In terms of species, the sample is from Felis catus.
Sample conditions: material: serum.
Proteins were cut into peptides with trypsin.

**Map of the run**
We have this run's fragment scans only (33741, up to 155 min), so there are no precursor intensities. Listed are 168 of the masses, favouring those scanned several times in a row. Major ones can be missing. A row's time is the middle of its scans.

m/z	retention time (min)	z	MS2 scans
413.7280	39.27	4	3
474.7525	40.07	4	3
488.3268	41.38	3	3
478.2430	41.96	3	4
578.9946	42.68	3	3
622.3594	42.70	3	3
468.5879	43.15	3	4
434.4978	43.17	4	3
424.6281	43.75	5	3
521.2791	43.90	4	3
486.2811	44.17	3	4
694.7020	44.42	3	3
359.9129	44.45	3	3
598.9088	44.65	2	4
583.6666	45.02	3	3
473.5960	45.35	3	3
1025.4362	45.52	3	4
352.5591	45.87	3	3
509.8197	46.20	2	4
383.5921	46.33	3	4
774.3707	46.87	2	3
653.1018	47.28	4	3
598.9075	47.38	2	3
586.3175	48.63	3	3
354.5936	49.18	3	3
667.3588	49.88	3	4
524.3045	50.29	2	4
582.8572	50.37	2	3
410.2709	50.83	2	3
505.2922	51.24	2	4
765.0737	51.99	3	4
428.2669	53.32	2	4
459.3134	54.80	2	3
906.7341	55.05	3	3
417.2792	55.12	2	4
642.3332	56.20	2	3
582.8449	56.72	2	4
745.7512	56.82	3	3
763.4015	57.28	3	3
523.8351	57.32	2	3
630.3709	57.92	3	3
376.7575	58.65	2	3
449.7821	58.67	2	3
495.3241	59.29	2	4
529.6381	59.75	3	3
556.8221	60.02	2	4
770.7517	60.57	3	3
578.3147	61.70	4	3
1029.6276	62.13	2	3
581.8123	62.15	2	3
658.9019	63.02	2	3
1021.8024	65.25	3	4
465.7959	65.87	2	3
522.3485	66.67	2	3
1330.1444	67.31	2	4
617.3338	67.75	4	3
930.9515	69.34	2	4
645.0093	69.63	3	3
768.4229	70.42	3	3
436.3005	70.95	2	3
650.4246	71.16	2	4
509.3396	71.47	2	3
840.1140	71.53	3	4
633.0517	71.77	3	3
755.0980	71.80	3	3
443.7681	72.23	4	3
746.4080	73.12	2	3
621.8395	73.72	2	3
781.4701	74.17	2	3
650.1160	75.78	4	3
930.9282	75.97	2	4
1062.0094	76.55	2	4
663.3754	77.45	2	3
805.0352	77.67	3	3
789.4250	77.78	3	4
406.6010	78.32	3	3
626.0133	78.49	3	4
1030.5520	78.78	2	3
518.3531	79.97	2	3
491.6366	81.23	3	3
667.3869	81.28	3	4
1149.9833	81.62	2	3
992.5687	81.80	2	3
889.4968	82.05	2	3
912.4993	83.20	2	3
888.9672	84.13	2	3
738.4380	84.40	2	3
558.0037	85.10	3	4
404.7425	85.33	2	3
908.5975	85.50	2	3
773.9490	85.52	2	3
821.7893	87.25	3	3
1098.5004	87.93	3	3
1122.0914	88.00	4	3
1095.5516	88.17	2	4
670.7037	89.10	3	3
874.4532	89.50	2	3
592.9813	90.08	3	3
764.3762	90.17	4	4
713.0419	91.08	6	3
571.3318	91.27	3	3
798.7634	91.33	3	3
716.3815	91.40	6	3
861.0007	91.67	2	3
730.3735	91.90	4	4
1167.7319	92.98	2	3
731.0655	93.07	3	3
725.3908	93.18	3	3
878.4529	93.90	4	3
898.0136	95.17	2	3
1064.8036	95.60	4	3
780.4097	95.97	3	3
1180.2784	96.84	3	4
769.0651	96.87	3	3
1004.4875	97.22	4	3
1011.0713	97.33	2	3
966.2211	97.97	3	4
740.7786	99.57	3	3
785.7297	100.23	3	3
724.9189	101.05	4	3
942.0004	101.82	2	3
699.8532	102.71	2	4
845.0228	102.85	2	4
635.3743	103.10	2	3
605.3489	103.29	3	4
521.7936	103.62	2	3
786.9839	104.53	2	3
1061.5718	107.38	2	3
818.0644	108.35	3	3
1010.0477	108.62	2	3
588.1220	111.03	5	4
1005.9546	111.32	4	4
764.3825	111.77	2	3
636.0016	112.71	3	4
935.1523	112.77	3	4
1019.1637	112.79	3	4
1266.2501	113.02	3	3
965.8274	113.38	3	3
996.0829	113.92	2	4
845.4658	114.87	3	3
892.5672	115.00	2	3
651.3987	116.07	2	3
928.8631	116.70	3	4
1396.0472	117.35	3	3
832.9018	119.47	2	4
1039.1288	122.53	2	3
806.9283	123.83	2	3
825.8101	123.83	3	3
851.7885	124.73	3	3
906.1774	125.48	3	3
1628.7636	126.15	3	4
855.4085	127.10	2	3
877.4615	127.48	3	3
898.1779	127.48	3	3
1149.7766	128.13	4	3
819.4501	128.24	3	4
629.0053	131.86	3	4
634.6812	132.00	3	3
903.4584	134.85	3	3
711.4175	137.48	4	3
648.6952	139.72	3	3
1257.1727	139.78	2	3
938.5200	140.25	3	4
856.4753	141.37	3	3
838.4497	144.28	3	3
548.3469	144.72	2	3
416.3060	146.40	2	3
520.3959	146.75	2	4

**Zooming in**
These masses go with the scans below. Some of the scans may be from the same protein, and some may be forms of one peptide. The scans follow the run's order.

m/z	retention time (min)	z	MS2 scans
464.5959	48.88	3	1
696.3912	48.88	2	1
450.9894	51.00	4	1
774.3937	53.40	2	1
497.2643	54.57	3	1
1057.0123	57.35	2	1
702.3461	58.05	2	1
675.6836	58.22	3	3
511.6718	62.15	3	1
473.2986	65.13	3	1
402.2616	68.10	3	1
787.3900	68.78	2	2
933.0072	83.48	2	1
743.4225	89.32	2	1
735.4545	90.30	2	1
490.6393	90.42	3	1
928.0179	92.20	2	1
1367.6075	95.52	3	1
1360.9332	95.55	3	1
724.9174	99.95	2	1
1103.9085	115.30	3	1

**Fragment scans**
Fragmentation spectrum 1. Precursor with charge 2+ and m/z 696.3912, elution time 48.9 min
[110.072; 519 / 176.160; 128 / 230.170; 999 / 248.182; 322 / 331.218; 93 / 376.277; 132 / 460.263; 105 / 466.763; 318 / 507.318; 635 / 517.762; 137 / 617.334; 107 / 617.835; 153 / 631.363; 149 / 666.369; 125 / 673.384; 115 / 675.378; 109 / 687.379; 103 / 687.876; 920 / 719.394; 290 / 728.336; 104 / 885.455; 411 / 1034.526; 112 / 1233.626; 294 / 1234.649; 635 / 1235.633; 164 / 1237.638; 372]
Hits:
1. [TMT6plex]-TEGRPDMK[TMT6plex] - 95%
Protein: Apolipoprotein M (APOM, A0ABI7ZGX9)
What each peak is: whole tag 230.170; b1 331.218; y1 376.277; b2 460.263; y6++ 466.763; y2 507.318; b4 673.384; parent-H2O++ 687.379; parent-NH3++ 687.876; y4 719.394; b6 885.455

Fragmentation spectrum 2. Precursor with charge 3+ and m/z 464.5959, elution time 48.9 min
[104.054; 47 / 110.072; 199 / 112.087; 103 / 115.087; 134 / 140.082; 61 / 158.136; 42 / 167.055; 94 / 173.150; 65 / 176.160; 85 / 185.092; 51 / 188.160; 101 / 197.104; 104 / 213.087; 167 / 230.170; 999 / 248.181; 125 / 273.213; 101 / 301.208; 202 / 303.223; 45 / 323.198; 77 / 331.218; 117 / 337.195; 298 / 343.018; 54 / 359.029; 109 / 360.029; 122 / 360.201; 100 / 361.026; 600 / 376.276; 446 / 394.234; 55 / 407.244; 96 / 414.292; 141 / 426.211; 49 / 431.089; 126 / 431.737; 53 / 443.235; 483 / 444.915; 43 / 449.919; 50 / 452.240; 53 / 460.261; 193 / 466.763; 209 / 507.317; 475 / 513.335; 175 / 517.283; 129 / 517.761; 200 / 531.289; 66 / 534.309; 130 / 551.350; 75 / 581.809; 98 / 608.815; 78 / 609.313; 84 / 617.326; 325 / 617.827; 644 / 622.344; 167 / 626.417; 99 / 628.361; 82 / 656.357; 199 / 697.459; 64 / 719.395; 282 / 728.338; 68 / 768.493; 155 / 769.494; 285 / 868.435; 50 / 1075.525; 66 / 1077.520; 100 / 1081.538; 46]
Same neutral mass as scan 1, in a different charge state and at about the same time. Shared peaks include scan 1's b1, b2, y1, y2, y4 and y6++.
Hits:
1. [TMT6plex]-TEGRPDMK[TMT6plex] - 99%
Protein: Apolipoprotein M (APOM, A0ABI7ZGX9)
What each peak is: M immonium 104.054; R-NH3 immonium 112.087; whole tag 230.170; a1 303.223; b1 331.218; b4++ 337.195; y4++ 360.201; y1 376.276; internal GRPD 426.211; b6++ 443.235; b2 460.261; y6++ 466.763; y2 507.317; b3 517.283; y7++ 531.289; y3 622.344; b4-NH3 656.357; y4 719.395; b6-NH3 868.435

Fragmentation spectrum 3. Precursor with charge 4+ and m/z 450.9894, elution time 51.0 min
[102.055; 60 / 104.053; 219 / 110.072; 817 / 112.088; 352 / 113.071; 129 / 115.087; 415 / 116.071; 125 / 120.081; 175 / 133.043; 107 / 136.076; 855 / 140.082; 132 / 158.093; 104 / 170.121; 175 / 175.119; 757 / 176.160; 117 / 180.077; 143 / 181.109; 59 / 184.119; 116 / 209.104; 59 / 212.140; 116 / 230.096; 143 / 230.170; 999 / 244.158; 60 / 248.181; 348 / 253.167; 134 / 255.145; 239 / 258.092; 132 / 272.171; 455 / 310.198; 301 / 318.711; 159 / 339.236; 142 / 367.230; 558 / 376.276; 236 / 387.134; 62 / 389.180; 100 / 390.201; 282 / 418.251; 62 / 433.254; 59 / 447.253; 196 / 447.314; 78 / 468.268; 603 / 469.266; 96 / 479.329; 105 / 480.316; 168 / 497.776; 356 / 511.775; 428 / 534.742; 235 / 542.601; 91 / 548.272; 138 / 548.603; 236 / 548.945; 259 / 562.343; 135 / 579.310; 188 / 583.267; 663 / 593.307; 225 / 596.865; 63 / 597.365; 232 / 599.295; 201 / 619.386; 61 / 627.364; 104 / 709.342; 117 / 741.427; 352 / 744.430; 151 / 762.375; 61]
Hits:
1. [TMT6plex]-HLRPC[Carbamidomethyl]EYMGRPR - 99%
Protein: Cystatin kininogen-type domain-containing protein (KNG1, A0ABI7ZF99)
What each peak is: E immonium 102.055; M immonium 104.053; H immonium 110.072; R-NH3 immonium 112.088; C(cam) immonium 133.043; Y immonium 136.076; y1-NH3 158.093; y1 175.119; b1++ 184.119; internal PC[Carbamidomethyl]-CO 230.096; whole tag 230.170; y2-NH3 255.145; internal PC[Carbamidomethyl] 258.092; y2 272.171; b3-NH3++ 310.198; b3++ 318.711; a1 339.236; b1 367.230; internal PC[Carbamidomethyl]E 387.134; y9+++ 389.180; y6++ 390.201; b5++ 447.253; y4-NH3 468.268; b2 480.316; b6++ 511.775; y8++ 534.742; y9++ 583.267; b7++ 593.307; b3-NH3 619.386; y11-NH3++ 709.342; y6-NH3 762.375

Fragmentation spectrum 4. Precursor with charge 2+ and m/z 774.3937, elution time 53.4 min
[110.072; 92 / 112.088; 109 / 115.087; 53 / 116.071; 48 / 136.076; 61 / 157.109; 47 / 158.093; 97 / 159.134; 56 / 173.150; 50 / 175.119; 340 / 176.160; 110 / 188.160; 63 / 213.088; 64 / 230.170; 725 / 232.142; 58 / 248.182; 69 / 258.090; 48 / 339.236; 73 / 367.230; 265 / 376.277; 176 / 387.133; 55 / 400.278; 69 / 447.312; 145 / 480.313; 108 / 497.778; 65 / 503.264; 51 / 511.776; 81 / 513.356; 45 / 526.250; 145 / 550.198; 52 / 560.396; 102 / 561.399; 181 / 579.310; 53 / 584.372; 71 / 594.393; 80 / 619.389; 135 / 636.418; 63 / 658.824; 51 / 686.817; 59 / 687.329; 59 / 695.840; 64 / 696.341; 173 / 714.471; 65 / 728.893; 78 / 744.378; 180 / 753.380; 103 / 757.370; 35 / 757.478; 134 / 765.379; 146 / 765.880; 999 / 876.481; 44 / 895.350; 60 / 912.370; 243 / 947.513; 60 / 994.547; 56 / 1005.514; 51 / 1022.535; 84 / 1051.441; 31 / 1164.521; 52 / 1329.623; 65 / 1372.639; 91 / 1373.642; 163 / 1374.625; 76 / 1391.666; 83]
Compared with scan 3, this peptide measures about 253.16 Da lighter. The peaks in common include scan 3's b1, b2, b6++ and y1.
Hits:
1. [TMT6plex]-HLRPC[Carbamidomethyl]EYMGR - 99%
Protein: Cystatin kininogen-type domain-containing protein (KNG1, A0ABI7ZF99)
What each peak is: H immonium 110.072; R-NH3 immonium 112.088; Y immonium 136.076; y1-H2O 157.109; y1-NH3 158.093; y1 175.119; whole tag 230.170; y2 232.142; internal PC[Carbamidomethyl] 258.090; a1 339.236; b1 367.230; internal PC[Carbamidomethyl]E 387.133; b2 480.313; b6-NH3++ 503.264; b6++ 511.776; y4 526.250; internal PC[Carbamidomethyl]EY 550.198; b3-NH3 619.389; b3 636.418; b8++ 658.824; b9++ 687.329; parent-H2O++ 765.379; parent-NH3++ 765.880; b5-NH3 876.481; y7-NH3 895.350; y7 912.370; a6 994.547; b6-NH3 1005.514; b6 1022.535; y8-NH3 1051.441; y9-NH3 1164.521; b9 1373.642

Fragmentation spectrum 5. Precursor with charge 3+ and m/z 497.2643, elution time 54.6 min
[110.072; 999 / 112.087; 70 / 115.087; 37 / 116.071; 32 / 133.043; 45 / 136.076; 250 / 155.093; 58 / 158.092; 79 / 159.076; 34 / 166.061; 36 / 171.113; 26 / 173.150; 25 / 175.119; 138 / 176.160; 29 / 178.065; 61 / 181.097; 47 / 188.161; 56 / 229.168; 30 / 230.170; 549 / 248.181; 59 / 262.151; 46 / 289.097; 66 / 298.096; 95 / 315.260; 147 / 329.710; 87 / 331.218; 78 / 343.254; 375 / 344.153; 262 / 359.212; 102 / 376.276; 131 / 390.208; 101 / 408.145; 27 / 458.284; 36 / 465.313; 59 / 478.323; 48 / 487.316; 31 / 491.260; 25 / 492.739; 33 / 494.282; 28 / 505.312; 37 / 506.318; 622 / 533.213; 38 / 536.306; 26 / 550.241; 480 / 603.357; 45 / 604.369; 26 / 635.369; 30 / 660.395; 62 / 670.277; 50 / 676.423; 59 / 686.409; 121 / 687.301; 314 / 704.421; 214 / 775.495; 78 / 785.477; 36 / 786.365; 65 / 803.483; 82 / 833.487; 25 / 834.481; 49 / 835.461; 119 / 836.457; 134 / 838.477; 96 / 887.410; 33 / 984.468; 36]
Hits:
1. [TMT6plex]-IYPTVHC[Carbamidomethyl]QSR - 99%
Protein: Cystatin kininogen-type domain-containing protein (KNG1, A0ABI7ZF99)
What each peak is: H immonium 110.072; R-NH3 immonium 112.087; C(cam) immonium 133.043; Y immonium 136.076; y1-NH3 158.092; y1 175.119; whole tag 230.170; y2 262.151; internal C[Carbamidomethyl]Q 289.097; internal HC[Carbamidomethyl] 298.096; a1 315.260; b1 343.254; y5++ 344.153; y3 390.208; a2 478.323; parent-H2O+++ 491.260; y8++ 492.739; b2 506.318; y4-NH3 533.213; y4 550.241; y5-NH3 670.277; a4 676.423; b4-H2O 686.409; y5 687.301; b4 704.421; a5 775.495; b5-H2O 785.477; y6 786.365; b5 803.483; y7 887.410; y8 984.468

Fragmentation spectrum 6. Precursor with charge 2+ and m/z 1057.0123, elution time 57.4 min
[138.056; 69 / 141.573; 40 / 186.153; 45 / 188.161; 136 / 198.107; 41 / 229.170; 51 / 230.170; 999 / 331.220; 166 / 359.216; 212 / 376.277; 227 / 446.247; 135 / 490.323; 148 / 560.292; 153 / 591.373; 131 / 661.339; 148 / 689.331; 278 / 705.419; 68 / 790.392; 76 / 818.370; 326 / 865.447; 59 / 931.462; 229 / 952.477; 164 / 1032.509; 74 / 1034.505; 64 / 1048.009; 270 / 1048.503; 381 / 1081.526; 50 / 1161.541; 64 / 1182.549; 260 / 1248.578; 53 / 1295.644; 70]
Hits:
1. [TMT6plex]-ESNEELTESC[Carbamidomethyl]NTNK[TMT6plex] - 99%
Protein: Cystatin kininogen-type domain-containing protein (KNG1, A0ABI7ZF99)
What each peak is: whole tag 230.170; a1 331.220; b1 359.216; y1 376.277; b2 446.247; y2 490.323; b3 560.292; y3 591.373; a4 661.339; b4 689.331; y4 705.419; b5 818.370; y5 865.447; b6 931.462; y6 952.477; b7 1032.509; parent-H2O++ 1048.009; parent-NH3++ 1048.503; y7 1081.526; b8 1161.541; y8 1182.549; b9 1248.578; y9 1295.644

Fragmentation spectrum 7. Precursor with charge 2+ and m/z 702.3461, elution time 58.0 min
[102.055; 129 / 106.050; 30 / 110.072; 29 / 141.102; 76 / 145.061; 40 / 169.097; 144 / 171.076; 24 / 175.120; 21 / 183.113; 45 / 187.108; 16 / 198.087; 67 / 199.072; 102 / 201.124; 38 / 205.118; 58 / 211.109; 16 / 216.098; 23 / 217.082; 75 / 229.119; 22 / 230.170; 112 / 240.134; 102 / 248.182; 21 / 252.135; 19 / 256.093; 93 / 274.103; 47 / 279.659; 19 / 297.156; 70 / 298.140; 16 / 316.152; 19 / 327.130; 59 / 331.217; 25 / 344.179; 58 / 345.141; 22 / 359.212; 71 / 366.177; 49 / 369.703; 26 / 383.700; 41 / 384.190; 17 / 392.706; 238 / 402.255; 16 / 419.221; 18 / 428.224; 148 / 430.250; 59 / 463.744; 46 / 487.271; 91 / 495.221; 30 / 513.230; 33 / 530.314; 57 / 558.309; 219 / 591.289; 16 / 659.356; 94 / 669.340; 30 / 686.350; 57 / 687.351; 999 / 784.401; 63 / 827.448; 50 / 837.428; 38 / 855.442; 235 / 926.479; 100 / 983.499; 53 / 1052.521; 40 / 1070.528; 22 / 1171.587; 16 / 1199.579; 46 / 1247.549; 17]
Hits:
1. [TMT6plex]-EAGAEPAAGSEVS - 99%
Protein: Cystatin kininogen-type domain-containing protein (KNG1, A0ABI7ZF99)
What each peak is: E immonium 102.055; y1 106.050; internal PA-CO 141.102; internal GS 145.061; internal PA 169.097; y2-H2O 187.108; internal AGS-H2O 198.087; internal SE-H2O 199.072; internal EV-CO 201.124; y2 205.118; internal EV-H2O 211.109; internal AGS 216.098; internal SE 217.082; internal EV 229.119; whole tag 230.170; internal PAA 240.134; internal GSE-H2O 256.093; internal GSE 274.103; internal PAAG 297.156; internal AEP 298.140; y3-H2O 316.152; a1 331.217; internal AGSE 345.141; b1 359.212; internal PAAGS 384.190; a2 402.255; b2 430.250; b3 487.271; internal PAAGSE 513.230; a4 530.314; b4 558.309; a5 659.356; b5-H2O 669.340; b5 687.351; b6 784.401; a7 827.448; b7-H2O 837.428; b7 855.442; b8 926.479; b9 983.499; b10-H2O 1052.521; b10 1070.528; a11 1171.587; b11 1199.579

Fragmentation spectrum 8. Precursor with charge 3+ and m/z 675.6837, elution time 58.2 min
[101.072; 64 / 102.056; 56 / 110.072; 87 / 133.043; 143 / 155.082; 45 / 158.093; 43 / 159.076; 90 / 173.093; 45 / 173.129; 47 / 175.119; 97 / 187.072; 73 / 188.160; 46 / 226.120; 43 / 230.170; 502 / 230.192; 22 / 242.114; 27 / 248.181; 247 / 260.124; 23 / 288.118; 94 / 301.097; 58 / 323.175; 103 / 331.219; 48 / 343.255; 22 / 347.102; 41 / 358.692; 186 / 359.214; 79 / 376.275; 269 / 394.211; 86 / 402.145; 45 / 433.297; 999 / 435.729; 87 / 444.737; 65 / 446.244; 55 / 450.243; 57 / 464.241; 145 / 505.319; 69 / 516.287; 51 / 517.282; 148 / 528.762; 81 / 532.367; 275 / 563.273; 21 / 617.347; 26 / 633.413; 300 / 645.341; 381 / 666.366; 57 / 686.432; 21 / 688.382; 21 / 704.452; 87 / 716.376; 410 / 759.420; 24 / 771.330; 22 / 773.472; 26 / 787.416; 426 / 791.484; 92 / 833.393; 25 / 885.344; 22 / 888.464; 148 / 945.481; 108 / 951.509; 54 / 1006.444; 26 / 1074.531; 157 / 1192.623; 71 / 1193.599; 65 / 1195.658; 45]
Hits:
1. [TMT6plex]-ESAQAATGEC[Carbamidomethyl]SATVGK[TMT6plex] - 99%
Protein: Cystatin kininogen-type domain-containing protein (KNG1, A0ABI7ZF99)
What each peak is: Q immonium 101.072; E immonium 102.056; C(cam) immonium 133.043; internal AT-H2O 155.082; internal SA 159.076; internal AT 173.093; internal GE 187.072; whole tag 230.170; internal SAT-H2O 242.114; internal SAT 260.124; internal TGE 288.118; a1 331.219; internal GEC[Carbamidomethyl] 347.102; b1 359.214; y1 376.275; y2 433.297; b2 446.244; b3 517.282; y3 532.367; a4 617.347; y4 633.413; b4 645.341; y5-H2O 686.432; a5 688.382; y5 704.452; b5 716.376; a6 759.420; y6-H2O 773.472; b6 787.416; y6 791.484; b7 888.464; b8 945.481; y7 951.509; b9 1074.531

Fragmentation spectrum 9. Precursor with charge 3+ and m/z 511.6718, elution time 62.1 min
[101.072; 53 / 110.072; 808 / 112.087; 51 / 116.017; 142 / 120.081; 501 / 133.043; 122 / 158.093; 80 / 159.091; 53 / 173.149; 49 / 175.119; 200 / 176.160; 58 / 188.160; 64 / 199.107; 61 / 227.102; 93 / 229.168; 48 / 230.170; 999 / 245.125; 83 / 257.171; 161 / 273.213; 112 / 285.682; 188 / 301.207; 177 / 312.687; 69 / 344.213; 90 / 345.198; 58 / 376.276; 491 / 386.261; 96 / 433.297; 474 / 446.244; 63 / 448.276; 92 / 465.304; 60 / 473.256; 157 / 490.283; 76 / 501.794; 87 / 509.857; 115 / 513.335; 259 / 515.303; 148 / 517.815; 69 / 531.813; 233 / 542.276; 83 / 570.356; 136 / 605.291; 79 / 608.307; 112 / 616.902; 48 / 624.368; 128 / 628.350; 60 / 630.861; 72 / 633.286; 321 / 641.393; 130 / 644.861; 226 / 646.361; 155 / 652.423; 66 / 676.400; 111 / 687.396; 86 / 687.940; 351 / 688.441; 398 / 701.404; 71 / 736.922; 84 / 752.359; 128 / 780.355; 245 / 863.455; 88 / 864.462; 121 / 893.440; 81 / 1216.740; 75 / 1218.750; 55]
Hits:
1. [TMT6plex]-AVDTALK[TMT6plex]K[TMT6plex] - 90%
Protein: Cystatin kininogen-type domain-containing protein (KNG1, A0ABI7ZF99)
What each peak is: whole tag 230.170; a1 273.213; b1 301.207; y1 376.276; y5++ 509.857; b3 515.303; y7++ 616.902

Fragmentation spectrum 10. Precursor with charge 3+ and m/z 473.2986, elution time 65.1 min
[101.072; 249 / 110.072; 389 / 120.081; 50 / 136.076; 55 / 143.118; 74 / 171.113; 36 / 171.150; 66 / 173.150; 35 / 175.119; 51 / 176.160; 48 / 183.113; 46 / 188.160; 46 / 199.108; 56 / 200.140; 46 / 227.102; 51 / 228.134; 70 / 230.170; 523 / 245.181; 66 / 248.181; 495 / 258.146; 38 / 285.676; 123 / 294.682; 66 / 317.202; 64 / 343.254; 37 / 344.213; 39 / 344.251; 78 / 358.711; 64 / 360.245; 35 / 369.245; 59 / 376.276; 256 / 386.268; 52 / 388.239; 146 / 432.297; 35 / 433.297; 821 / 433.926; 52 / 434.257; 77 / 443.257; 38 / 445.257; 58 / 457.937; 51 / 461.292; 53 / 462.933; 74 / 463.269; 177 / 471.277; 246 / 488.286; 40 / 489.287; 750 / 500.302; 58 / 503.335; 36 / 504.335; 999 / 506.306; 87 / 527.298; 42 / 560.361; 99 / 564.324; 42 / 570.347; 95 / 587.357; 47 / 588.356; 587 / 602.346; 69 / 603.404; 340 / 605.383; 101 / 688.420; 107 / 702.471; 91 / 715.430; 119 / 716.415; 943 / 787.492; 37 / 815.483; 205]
Hits:
1. [TMT6plex]-SATVQVVAGK[TMT6plex] - 99%
Protein: Cystatin kininogen-type domain-containing protein (KNG1, A0ABI7ZF99)
What each peak is: Q immonium 101.072; internal VA-CO 143.118; internal VA 171.113; internal VQ-CO 200.140; internal VQ 228.134; whole tag 230.170; b1 317.202; a2 360.245; y1 376.276; b2 388.239; y2 433.297; a3 461.292; b3-H2O 471.277; b3 489.287; y3 504.335; a4 560.361; b4-H2O 570.347; b4 588.356; y4 603.404; a5 688.420; y5 702.471; b5 716.415; a6 787.492; b6 815.483

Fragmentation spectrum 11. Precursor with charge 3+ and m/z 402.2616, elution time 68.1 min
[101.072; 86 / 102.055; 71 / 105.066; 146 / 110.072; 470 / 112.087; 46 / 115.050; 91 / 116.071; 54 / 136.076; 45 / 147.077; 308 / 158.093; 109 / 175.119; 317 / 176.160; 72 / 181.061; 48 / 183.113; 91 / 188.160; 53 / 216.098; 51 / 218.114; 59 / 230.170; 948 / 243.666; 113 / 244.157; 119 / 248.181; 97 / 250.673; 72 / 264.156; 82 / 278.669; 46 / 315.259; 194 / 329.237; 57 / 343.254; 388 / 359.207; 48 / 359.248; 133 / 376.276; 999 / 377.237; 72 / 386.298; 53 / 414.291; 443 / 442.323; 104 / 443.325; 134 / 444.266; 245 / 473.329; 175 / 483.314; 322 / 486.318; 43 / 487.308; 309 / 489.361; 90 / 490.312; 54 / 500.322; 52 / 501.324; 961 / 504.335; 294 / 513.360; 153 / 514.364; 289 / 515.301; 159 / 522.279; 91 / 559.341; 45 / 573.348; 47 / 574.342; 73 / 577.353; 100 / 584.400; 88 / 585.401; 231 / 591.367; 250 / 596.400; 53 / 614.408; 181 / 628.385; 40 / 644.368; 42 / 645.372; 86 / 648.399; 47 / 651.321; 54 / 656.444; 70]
Hits:
1. [TMT6plex]-IASLSQK[TMT6plex] - 98%
Protein: Cystatin kininogen-type domain-containing protein (KNG1, A0ABI7ZF99)
What each peak is: Q immonium 101.072; internal SQ 216.098; whole tag 230.170; y2-NH3++ 244.157; a1 315.259; b1 343.254; y1-NH3 359.248; y1 376.276; a2 386.298; b2 414.291; a3 473.329; b3-H2O 483.314; y2-NH3 487.308; b3 501.324; y2 504.335; y3-NH3 574.342; y3 591.367; b4-H2O 596.400; b4 614.408

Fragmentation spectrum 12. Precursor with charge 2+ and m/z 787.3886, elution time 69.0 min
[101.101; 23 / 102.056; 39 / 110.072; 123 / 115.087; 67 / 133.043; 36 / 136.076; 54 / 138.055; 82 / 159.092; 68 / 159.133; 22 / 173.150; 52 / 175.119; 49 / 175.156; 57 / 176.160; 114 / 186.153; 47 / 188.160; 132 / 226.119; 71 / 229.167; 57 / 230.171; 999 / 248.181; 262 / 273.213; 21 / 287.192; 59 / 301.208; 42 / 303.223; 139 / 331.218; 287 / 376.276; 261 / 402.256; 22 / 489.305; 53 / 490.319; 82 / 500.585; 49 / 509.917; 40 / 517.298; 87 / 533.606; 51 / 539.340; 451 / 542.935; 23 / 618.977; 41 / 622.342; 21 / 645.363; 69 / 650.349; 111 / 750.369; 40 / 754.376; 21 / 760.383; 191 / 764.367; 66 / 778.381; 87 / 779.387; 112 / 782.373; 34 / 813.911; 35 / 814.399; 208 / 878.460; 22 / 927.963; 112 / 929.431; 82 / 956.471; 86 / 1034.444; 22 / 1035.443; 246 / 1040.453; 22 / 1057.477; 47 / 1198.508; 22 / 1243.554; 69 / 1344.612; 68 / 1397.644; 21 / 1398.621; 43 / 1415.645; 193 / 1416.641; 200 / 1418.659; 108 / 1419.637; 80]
Hits:
1. [TMT6plex]-TWQDC[Carbamidomethyl]DYK[TMT6plex] - 99%
Protein: Cystatin kininogen-type domain-containing protein (KNG1, A0ABI7ZF99)
What each peak is: C(cam) immonium 133.043; Y immonium 136.076; W immonium 159.092; whole tag 230.171; a1 303.223; b1 331.218; y1 376.276; a2 489.305; b2 517.298; y2 539.340; b3 645.363; b4 760.383; parent-H2O++ 778.381; y4 814.399; y5 929.431; b6 1035.443; y6-NH3 1040.453; y6 1057.477; b7 1198.508; y7 1243.554

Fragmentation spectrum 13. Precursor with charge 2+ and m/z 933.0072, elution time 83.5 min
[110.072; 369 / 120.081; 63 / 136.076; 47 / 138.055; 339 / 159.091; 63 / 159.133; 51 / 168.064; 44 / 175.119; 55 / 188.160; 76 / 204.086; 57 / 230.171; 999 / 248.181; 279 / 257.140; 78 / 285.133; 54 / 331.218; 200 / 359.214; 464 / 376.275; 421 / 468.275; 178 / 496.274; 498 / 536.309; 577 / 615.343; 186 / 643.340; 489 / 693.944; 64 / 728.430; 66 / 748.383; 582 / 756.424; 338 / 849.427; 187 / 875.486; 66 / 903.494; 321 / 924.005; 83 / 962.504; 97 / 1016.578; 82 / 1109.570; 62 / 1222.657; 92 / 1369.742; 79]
Hits:
1. [TMT6plex]-EHFLFLTPDC[Carbamidomethyl]K[TMT6plex] - 99%
Protein: Cystatin kininogen-type domain-containing protein (KNG1, A0ABI7ZF99)
What each peak is: H immonium 110.072; F immonium 120.081; whole tag 230.171; internal HF-CO 257.140; internal HF 285.133; a1 331.218; b1 359.214; y1 376.275; a2 468.275; b2 496.274; y2 536.309; a3 615.343; b3 643.340; a4 728.430; y4 748.383; b4 756.424; y5 849.427; b5 903.494; parent-H2O++ 924.005; y6 962.504; b6 1016.578; y7 1109.570; y8 1222.657; y9 1369.742

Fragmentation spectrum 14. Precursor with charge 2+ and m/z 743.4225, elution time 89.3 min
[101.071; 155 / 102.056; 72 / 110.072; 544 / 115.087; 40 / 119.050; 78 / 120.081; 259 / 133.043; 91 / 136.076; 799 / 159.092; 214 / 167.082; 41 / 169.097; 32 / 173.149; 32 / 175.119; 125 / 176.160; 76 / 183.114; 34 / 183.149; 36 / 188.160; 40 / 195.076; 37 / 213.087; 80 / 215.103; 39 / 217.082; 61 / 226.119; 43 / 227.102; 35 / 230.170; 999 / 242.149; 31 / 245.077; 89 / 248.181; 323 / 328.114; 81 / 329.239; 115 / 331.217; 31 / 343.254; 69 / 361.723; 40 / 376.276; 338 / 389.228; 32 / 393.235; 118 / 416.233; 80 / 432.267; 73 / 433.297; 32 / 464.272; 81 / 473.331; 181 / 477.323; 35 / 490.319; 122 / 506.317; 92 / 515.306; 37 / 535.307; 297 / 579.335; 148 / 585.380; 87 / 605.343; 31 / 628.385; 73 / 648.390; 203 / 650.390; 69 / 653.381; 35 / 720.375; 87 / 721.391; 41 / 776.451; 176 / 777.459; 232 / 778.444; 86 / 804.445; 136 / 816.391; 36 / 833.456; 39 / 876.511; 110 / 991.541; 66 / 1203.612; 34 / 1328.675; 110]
Hits:
1. [TMT6plex]-YLFLN[Deamidated]DNK[TMT6plex] - 90%
Protein: LRRCT domain-containing protein (LRG1, A0ABI8ARC5)
What each peak is: F immonium 120.081; Y immonium 136.076; whole tag 230.170; y1 376.276; b1 393.235; y2 490.319; b2 506.317; y3 605.343; b3 653.381; y4 720.375; y5 833.456

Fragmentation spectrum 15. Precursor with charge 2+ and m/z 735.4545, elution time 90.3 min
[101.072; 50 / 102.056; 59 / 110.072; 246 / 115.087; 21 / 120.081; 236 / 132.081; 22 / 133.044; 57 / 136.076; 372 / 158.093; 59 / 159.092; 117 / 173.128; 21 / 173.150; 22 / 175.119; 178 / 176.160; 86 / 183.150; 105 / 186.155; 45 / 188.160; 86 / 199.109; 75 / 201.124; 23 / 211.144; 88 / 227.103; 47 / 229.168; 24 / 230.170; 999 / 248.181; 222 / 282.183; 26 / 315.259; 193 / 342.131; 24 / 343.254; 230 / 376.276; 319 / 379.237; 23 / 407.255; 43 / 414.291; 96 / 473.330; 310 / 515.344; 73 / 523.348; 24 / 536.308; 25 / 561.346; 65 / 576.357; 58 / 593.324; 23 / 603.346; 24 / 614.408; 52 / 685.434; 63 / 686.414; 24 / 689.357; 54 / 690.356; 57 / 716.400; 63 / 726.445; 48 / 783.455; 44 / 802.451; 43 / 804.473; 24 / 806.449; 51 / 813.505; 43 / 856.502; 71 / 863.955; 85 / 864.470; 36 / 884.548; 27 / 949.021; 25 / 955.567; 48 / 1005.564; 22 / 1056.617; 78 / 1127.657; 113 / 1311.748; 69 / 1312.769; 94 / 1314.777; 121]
Hits:
1. [TMT6plex]-LATVAAGALQGLR - 99%
Protein: LRRCT domain-containing protein (LRG1, A0ABI8ARC5)
What each peak is: Q immonium 101.072; y1-NH3 158.093; y1 175.119; whole tag 230.170; a1 315.259; b1 343.254; b2 414.291; b3 515.344; b4 614.408; parent-H2O++ 726.445; b7 813.505; y9 856.502; b8 884.548; y10 955.567; y11 1056.617; y12 1127.657

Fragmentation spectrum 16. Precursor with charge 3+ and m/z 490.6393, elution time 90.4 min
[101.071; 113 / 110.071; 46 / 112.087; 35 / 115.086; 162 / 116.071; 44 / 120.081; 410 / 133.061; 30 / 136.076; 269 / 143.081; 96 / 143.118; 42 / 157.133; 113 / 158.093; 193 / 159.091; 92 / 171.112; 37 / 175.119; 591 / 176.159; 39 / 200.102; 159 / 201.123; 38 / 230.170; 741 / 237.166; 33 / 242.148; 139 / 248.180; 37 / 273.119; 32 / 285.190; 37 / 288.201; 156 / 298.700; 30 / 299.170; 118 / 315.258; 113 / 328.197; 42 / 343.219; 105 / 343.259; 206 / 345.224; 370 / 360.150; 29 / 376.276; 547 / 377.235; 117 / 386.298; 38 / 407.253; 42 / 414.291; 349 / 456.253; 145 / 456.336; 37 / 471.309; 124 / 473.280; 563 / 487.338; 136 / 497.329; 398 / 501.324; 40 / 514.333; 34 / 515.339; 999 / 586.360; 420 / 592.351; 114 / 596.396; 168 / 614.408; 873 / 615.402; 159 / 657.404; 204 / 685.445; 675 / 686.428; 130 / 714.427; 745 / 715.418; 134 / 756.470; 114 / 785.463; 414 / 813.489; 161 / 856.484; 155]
The same neutral mass as scan 15, at another charge and at about the same time. Shared peaks include that scan's b1, b2, b3, b4, b7 and y1.
Hits:
1. [TMT6plex]-LATVAAGALQGLR - 99%
Protein: LRRCT domain-containing protein (LRG1, A0ABI8ARC5)
What each peak is: Q immonium 101.071; R-NH3 immonium 112.087; internal AA-CO 115.086; internal AA 143.081; internal VA-CO 143.118; y1-NH3 158.093; internal VA 171.112; y1 175.119; internal AAG 200.102; internal TV 201.123; whole tag 230.170; internal LQ 242.148; y2 288.201; internal LQG 299.170; a1 315.258; y3-NH3 328.197; b1 343.259; y3 345.224; a2 386.298; b2 414.291; y4-NH3 456.253; y4 473.280; a3 487.338; b3-H2O 497.329; b3 515.339; y5 586.360; b4-H2O 596.396; b4 614.408; y6 657.404; b5 685.445; y7 714.427; b6 756.470; y8 785.463; b7 813.489

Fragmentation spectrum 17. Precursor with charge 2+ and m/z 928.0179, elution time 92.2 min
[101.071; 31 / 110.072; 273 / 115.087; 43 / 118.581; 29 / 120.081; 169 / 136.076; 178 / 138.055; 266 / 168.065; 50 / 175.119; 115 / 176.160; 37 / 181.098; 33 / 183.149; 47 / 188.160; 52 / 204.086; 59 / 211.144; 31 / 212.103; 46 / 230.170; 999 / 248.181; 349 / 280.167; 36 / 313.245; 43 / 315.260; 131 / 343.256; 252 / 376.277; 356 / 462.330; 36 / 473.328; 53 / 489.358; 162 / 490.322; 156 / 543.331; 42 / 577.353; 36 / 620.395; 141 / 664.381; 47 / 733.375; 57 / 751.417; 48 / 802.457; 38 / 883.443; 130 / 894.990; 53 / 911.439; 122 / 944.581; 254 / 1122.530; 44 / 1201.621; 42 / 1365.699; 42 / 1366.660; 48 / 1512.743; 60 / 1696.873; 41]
Hits:
1. [TMT6plex]-LFSSSC[Carbamidomethyl]PGGIMLK[TMT6plex] - 99%
Protein: Apolipoprotein M (APOM, A0ABI7ZGX9)
What each peak is: F immonium 120.081; internal PGG 212.103; whole tag 230.170; a1 315.260; b1 343.256; y1 376.277; a2 462.330; y2 489.358; b2 490.322; b3 577.353; y3 620.395; b4 664.381; b5 751.417; b6 911.439; y7 944.581; b9 1122.530; y11 1365.699; b11 1366.660

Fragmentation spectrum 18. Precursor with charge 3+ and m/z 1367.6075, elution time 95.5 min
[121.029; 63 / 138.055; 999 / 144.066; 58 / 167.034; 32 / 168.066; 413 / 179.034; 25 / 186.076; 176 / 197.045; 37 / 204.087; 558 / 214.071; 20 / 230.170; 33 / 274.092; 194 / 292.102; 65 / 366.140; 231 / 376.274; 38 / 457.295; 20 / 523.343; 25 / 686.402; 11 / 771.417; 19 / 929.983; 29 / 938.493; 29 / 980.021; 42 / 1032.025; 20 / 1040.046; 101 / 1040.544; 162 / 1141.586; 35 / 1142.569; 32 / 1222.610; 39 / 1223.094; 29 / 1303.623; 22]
Hits:
1. [TMT6plex]-LNAENNGTFYFK[TMT6plex] with an N-glycan of about 2223 Da, composition not settled, taking the precursor as the M+2 isotope peak - 90%
Protein: Cystatin kininogen-type domain-containing protein (KNG1, A0ABI7ZF99)
What each peak is: HexNAc fragment oxonium 138.055; HexNAc fragment oxonium 144.066; HexNAc-2H2O oxonium 168.066; HexNAc-H2O oxonium 186.076; HexNAc oxonium 204.087; whole tag 230.170; HexHexNAc oxonium 366.140; y1 376.274; b2 457.295; y2 523.343; y3 686.402; b5 771.417; Y0++ 938.493; Y1++ 1040.046; Y1++ isotope 1040.544; Y2++ 1141.586; Y3++ 1222.610; Y4++ 1303.623

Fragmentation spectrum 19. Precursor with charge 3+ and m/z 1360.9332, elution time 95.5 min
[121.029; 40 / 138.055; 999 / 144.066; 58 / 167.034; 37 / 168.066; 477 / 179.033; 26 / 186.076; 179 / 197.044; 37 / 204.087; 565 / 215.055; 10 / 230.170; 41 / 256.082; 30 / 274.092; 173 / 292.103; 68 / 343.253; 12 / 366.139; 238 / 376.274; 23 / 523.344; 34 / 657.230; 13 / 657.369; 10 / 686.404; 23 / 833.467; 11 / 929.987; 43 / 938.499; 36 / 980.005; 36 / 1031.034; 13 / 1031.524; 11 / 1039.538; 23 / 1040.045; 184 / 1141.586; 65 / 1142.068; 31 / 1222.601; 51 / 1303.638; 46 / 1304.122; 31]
Hits:
1. [TMT6plex]-LNAENN[Glycan:HexNAc4Hex5NeuAc2]GTFYFK[TMT6plex] - 90%
Protein: Cystatin kininogen-type domain-containing protein (KNG1, A0ABI7ZF99)
What each peak is: HexNAc fragment oxonium 138.055; HexNAc fragment oxonium 144.066; HexNAc-2H2O oxonium 168.066; HexNAc-H2O oxonium 186.076; HexNAc oxonium 204.087; whole tag 230.170; NeuAc-H2O oxonium 274.092; NeuAc oxonium 292.103; b1 343.253; HexHexNAc oxonium 366.139; y1 376.274; y2 523.344; HexHexNAcNeuAc oxonium 657.230; b4 657.369; y3 686.404; y4 833.467; Y0++ 938.499; Y1++ 1040.045; Y2++ 1141.586; Y3++ 1222.601; Y4++ 1303.638

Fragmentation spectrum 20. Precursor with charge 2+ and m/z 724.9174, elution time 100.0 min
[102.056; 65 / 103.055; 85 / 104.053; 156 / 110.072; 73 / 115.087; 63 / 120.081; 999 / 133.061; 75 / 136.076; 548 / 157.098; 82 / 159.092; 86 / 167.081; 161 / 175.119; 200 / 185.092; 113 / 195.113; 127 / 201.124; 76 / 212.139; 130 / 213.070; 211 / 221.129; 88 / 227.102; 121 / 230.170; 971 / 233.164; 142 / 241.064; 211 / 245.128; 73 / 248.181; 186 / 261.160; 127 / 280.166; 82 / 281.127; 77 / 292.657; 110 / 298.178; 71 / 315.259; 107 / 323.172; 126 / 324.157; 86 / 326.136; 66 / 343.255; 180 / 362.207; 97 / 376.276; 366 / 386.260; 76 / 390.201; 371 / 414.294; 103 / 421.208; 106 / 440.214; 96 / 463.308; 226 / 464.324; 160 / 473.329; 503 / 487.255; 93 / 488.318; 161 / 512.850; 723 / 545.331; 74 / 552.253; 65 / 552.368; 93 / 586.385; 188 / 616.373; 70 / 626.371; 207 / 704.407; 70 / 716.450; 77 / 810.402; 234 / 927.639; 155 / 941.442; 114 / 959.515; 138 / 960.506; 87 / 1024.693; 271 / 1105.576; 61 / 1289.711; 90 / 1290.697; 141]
Hits:
1. [TMT6plex]-LAMAVEDIISR at M+2 - 75%
Protein: MACPF domain-containing protein (C8A, A0ABI8A625), if the peptide is right
What each peak is: E immonium 102.056; M immonium 104.053; y1 175.119; whole tag 230.170; y2-NH3 245.128; a1 315.259; b1 343.255; b2 414.294; y4 488.318; b3 545.331; b4 616.373; b7 959.515

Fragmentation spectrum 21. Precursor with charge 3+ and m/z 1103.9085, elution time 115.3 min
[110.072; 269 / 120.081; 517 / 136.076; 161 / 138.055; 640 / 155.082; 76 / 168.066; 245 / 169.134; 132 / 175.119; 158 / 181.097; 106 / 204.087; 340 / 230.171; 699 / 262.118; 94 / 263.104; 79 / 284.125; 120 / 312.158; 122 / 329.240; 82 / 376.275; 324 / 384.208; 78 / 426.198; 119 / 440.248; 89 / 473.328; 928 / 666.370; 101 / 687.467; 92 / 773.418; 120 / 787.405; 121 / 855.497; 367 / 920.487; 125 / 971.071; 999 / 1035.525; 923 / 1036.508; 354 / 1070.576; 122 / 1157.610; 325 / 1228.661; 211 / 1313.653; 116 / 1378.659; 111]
Hits:
1. [TMT6plex]-EELATFDPVDNIVFNM[Oxidation]ASGSAPTQLQLR at M+1 - 80%
Protein: Apolipoprotein M (APOM, A0ABI7ZGX9), if the peptide is right
What each peak is: F immonium 120.081; y1 175.119; whole tag 230.171; internal PVDN 426.198; internal PTQL 440.248; b5 773.418; y7 855.497; b6 920.487; b7 1035.525; y10 1070.576; y11 1157.610; y12 1228.661

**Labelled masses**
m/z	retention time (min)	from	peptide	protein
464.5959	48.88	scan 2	[TMT6plex]-TEGRPDMK[TMT6plex]	APOM
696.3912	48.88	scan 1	[TMT6plex]-TEGRPDMK[TMT6plex]	APOM
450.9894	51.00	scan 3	[TMT6plex]-HLRPC[Carbamidomethyl]EYMGRPR	KNG1
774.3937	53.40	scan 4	[TMT6plex]-HLRPC[Carbamidomethyl]EYMGR	KNG1
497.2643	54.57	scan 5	[TMT6plex]-IYPTVHC[Carbamidomethyl]QSR	KNG1
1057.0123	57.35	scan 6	[TMT6plex]-ESNEELTESC[Carbamidomethyl]NTNK[TMT6plex]	KNG1
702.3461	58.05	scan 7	[TMT6plex]-EAGAEPAAGSEVS	KNG1
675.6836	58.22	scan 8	[TMT6plex]-ESAQAATGEC[Carbamidomethyl]SATVGK[TMT6plex]	KNG1
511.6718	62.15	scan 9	[TMT6plex]-AVDTALK[TMT6plex]K[TMT6plex]	KNG1
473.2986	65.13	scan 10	[TMT6plex]-SATVQVVAGK[TMT6plex]	KNG1
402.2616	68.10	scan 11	[TMT6plex]-IASLSQK[TMT6plex]	KNG1
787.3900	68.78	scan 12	[TMT6plex]-TWQDC[Carbamidomethyl]DYK[TMT6plex]	KNG1
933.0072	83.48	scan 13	[TMT6plex]-EHFLFLTPDC[Carbamidomethyl]K[TMT6plex]	KNG1
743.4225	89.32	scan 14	[TMT6plex]-YLFLN[Deamidated]DNK[TMT6plex]	LRG1
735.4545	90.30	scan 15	[TMT6plex]-LATVAAGALQGLR	LRG1
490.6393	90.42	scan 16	[TMT6plex]-LATVAAGALQGLR	LRG1
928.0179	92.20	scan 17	[TMT6plex]-LFSSSC[Carbamidomethyl]PGGIMLK[TMT6plex]	APOM
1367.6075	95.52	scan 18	[TMT6plex]-LNAENNGTFYFK[TMT6plex], glycosylated (about 2223 Da of glycan, composition uncertain), taking the precursor as the M+2 isotope peak	KNG1
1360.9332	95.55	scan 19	[TMT6plex]-LNAENN[Glycan:HexNAc4Hex5NeuAc2]GTFYFK[TMT6plex]	KNG1
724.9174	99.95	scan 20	[TMT6plex]-LAMAVEDIISR at M+2 (uncertain)	C8A, if the peptide is right
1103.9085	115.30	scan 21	[TMT6plex]-EELATFDPVDNIVFNM[Oxidation]ASGSAPTQLQLR at M+1 (uncertain)	APOM, if the peptide is right

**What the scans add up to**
- Scans 1, 2 and 17: 2 peptides of Apolipoprotein M (APOM, A0ABI7ZGX9). These scans cover residues 110-117 and 120-132 of its 185 residues. Scan 21 may belong here too.
- Scans 3, 4, 5, 6, 7, 8, 9, 10, 11, 12, 13, 18 and 19: 12 peptides of Cystatin kininogen-type domain-containing protein (KNG1, A0ABI7ZF99). These scans cover residues 36-43, 90-113, 209-219, 241-247, 289-300, 306-315, 331-344, 364-373 and 403-427 of its 427 residues.
- Scans 14, 15 and 16: 2 peptides of LRRCT domain-containing protein (LRG1, A0ABI8ARC5). These scans cover residues 314-334 of its 420 residues.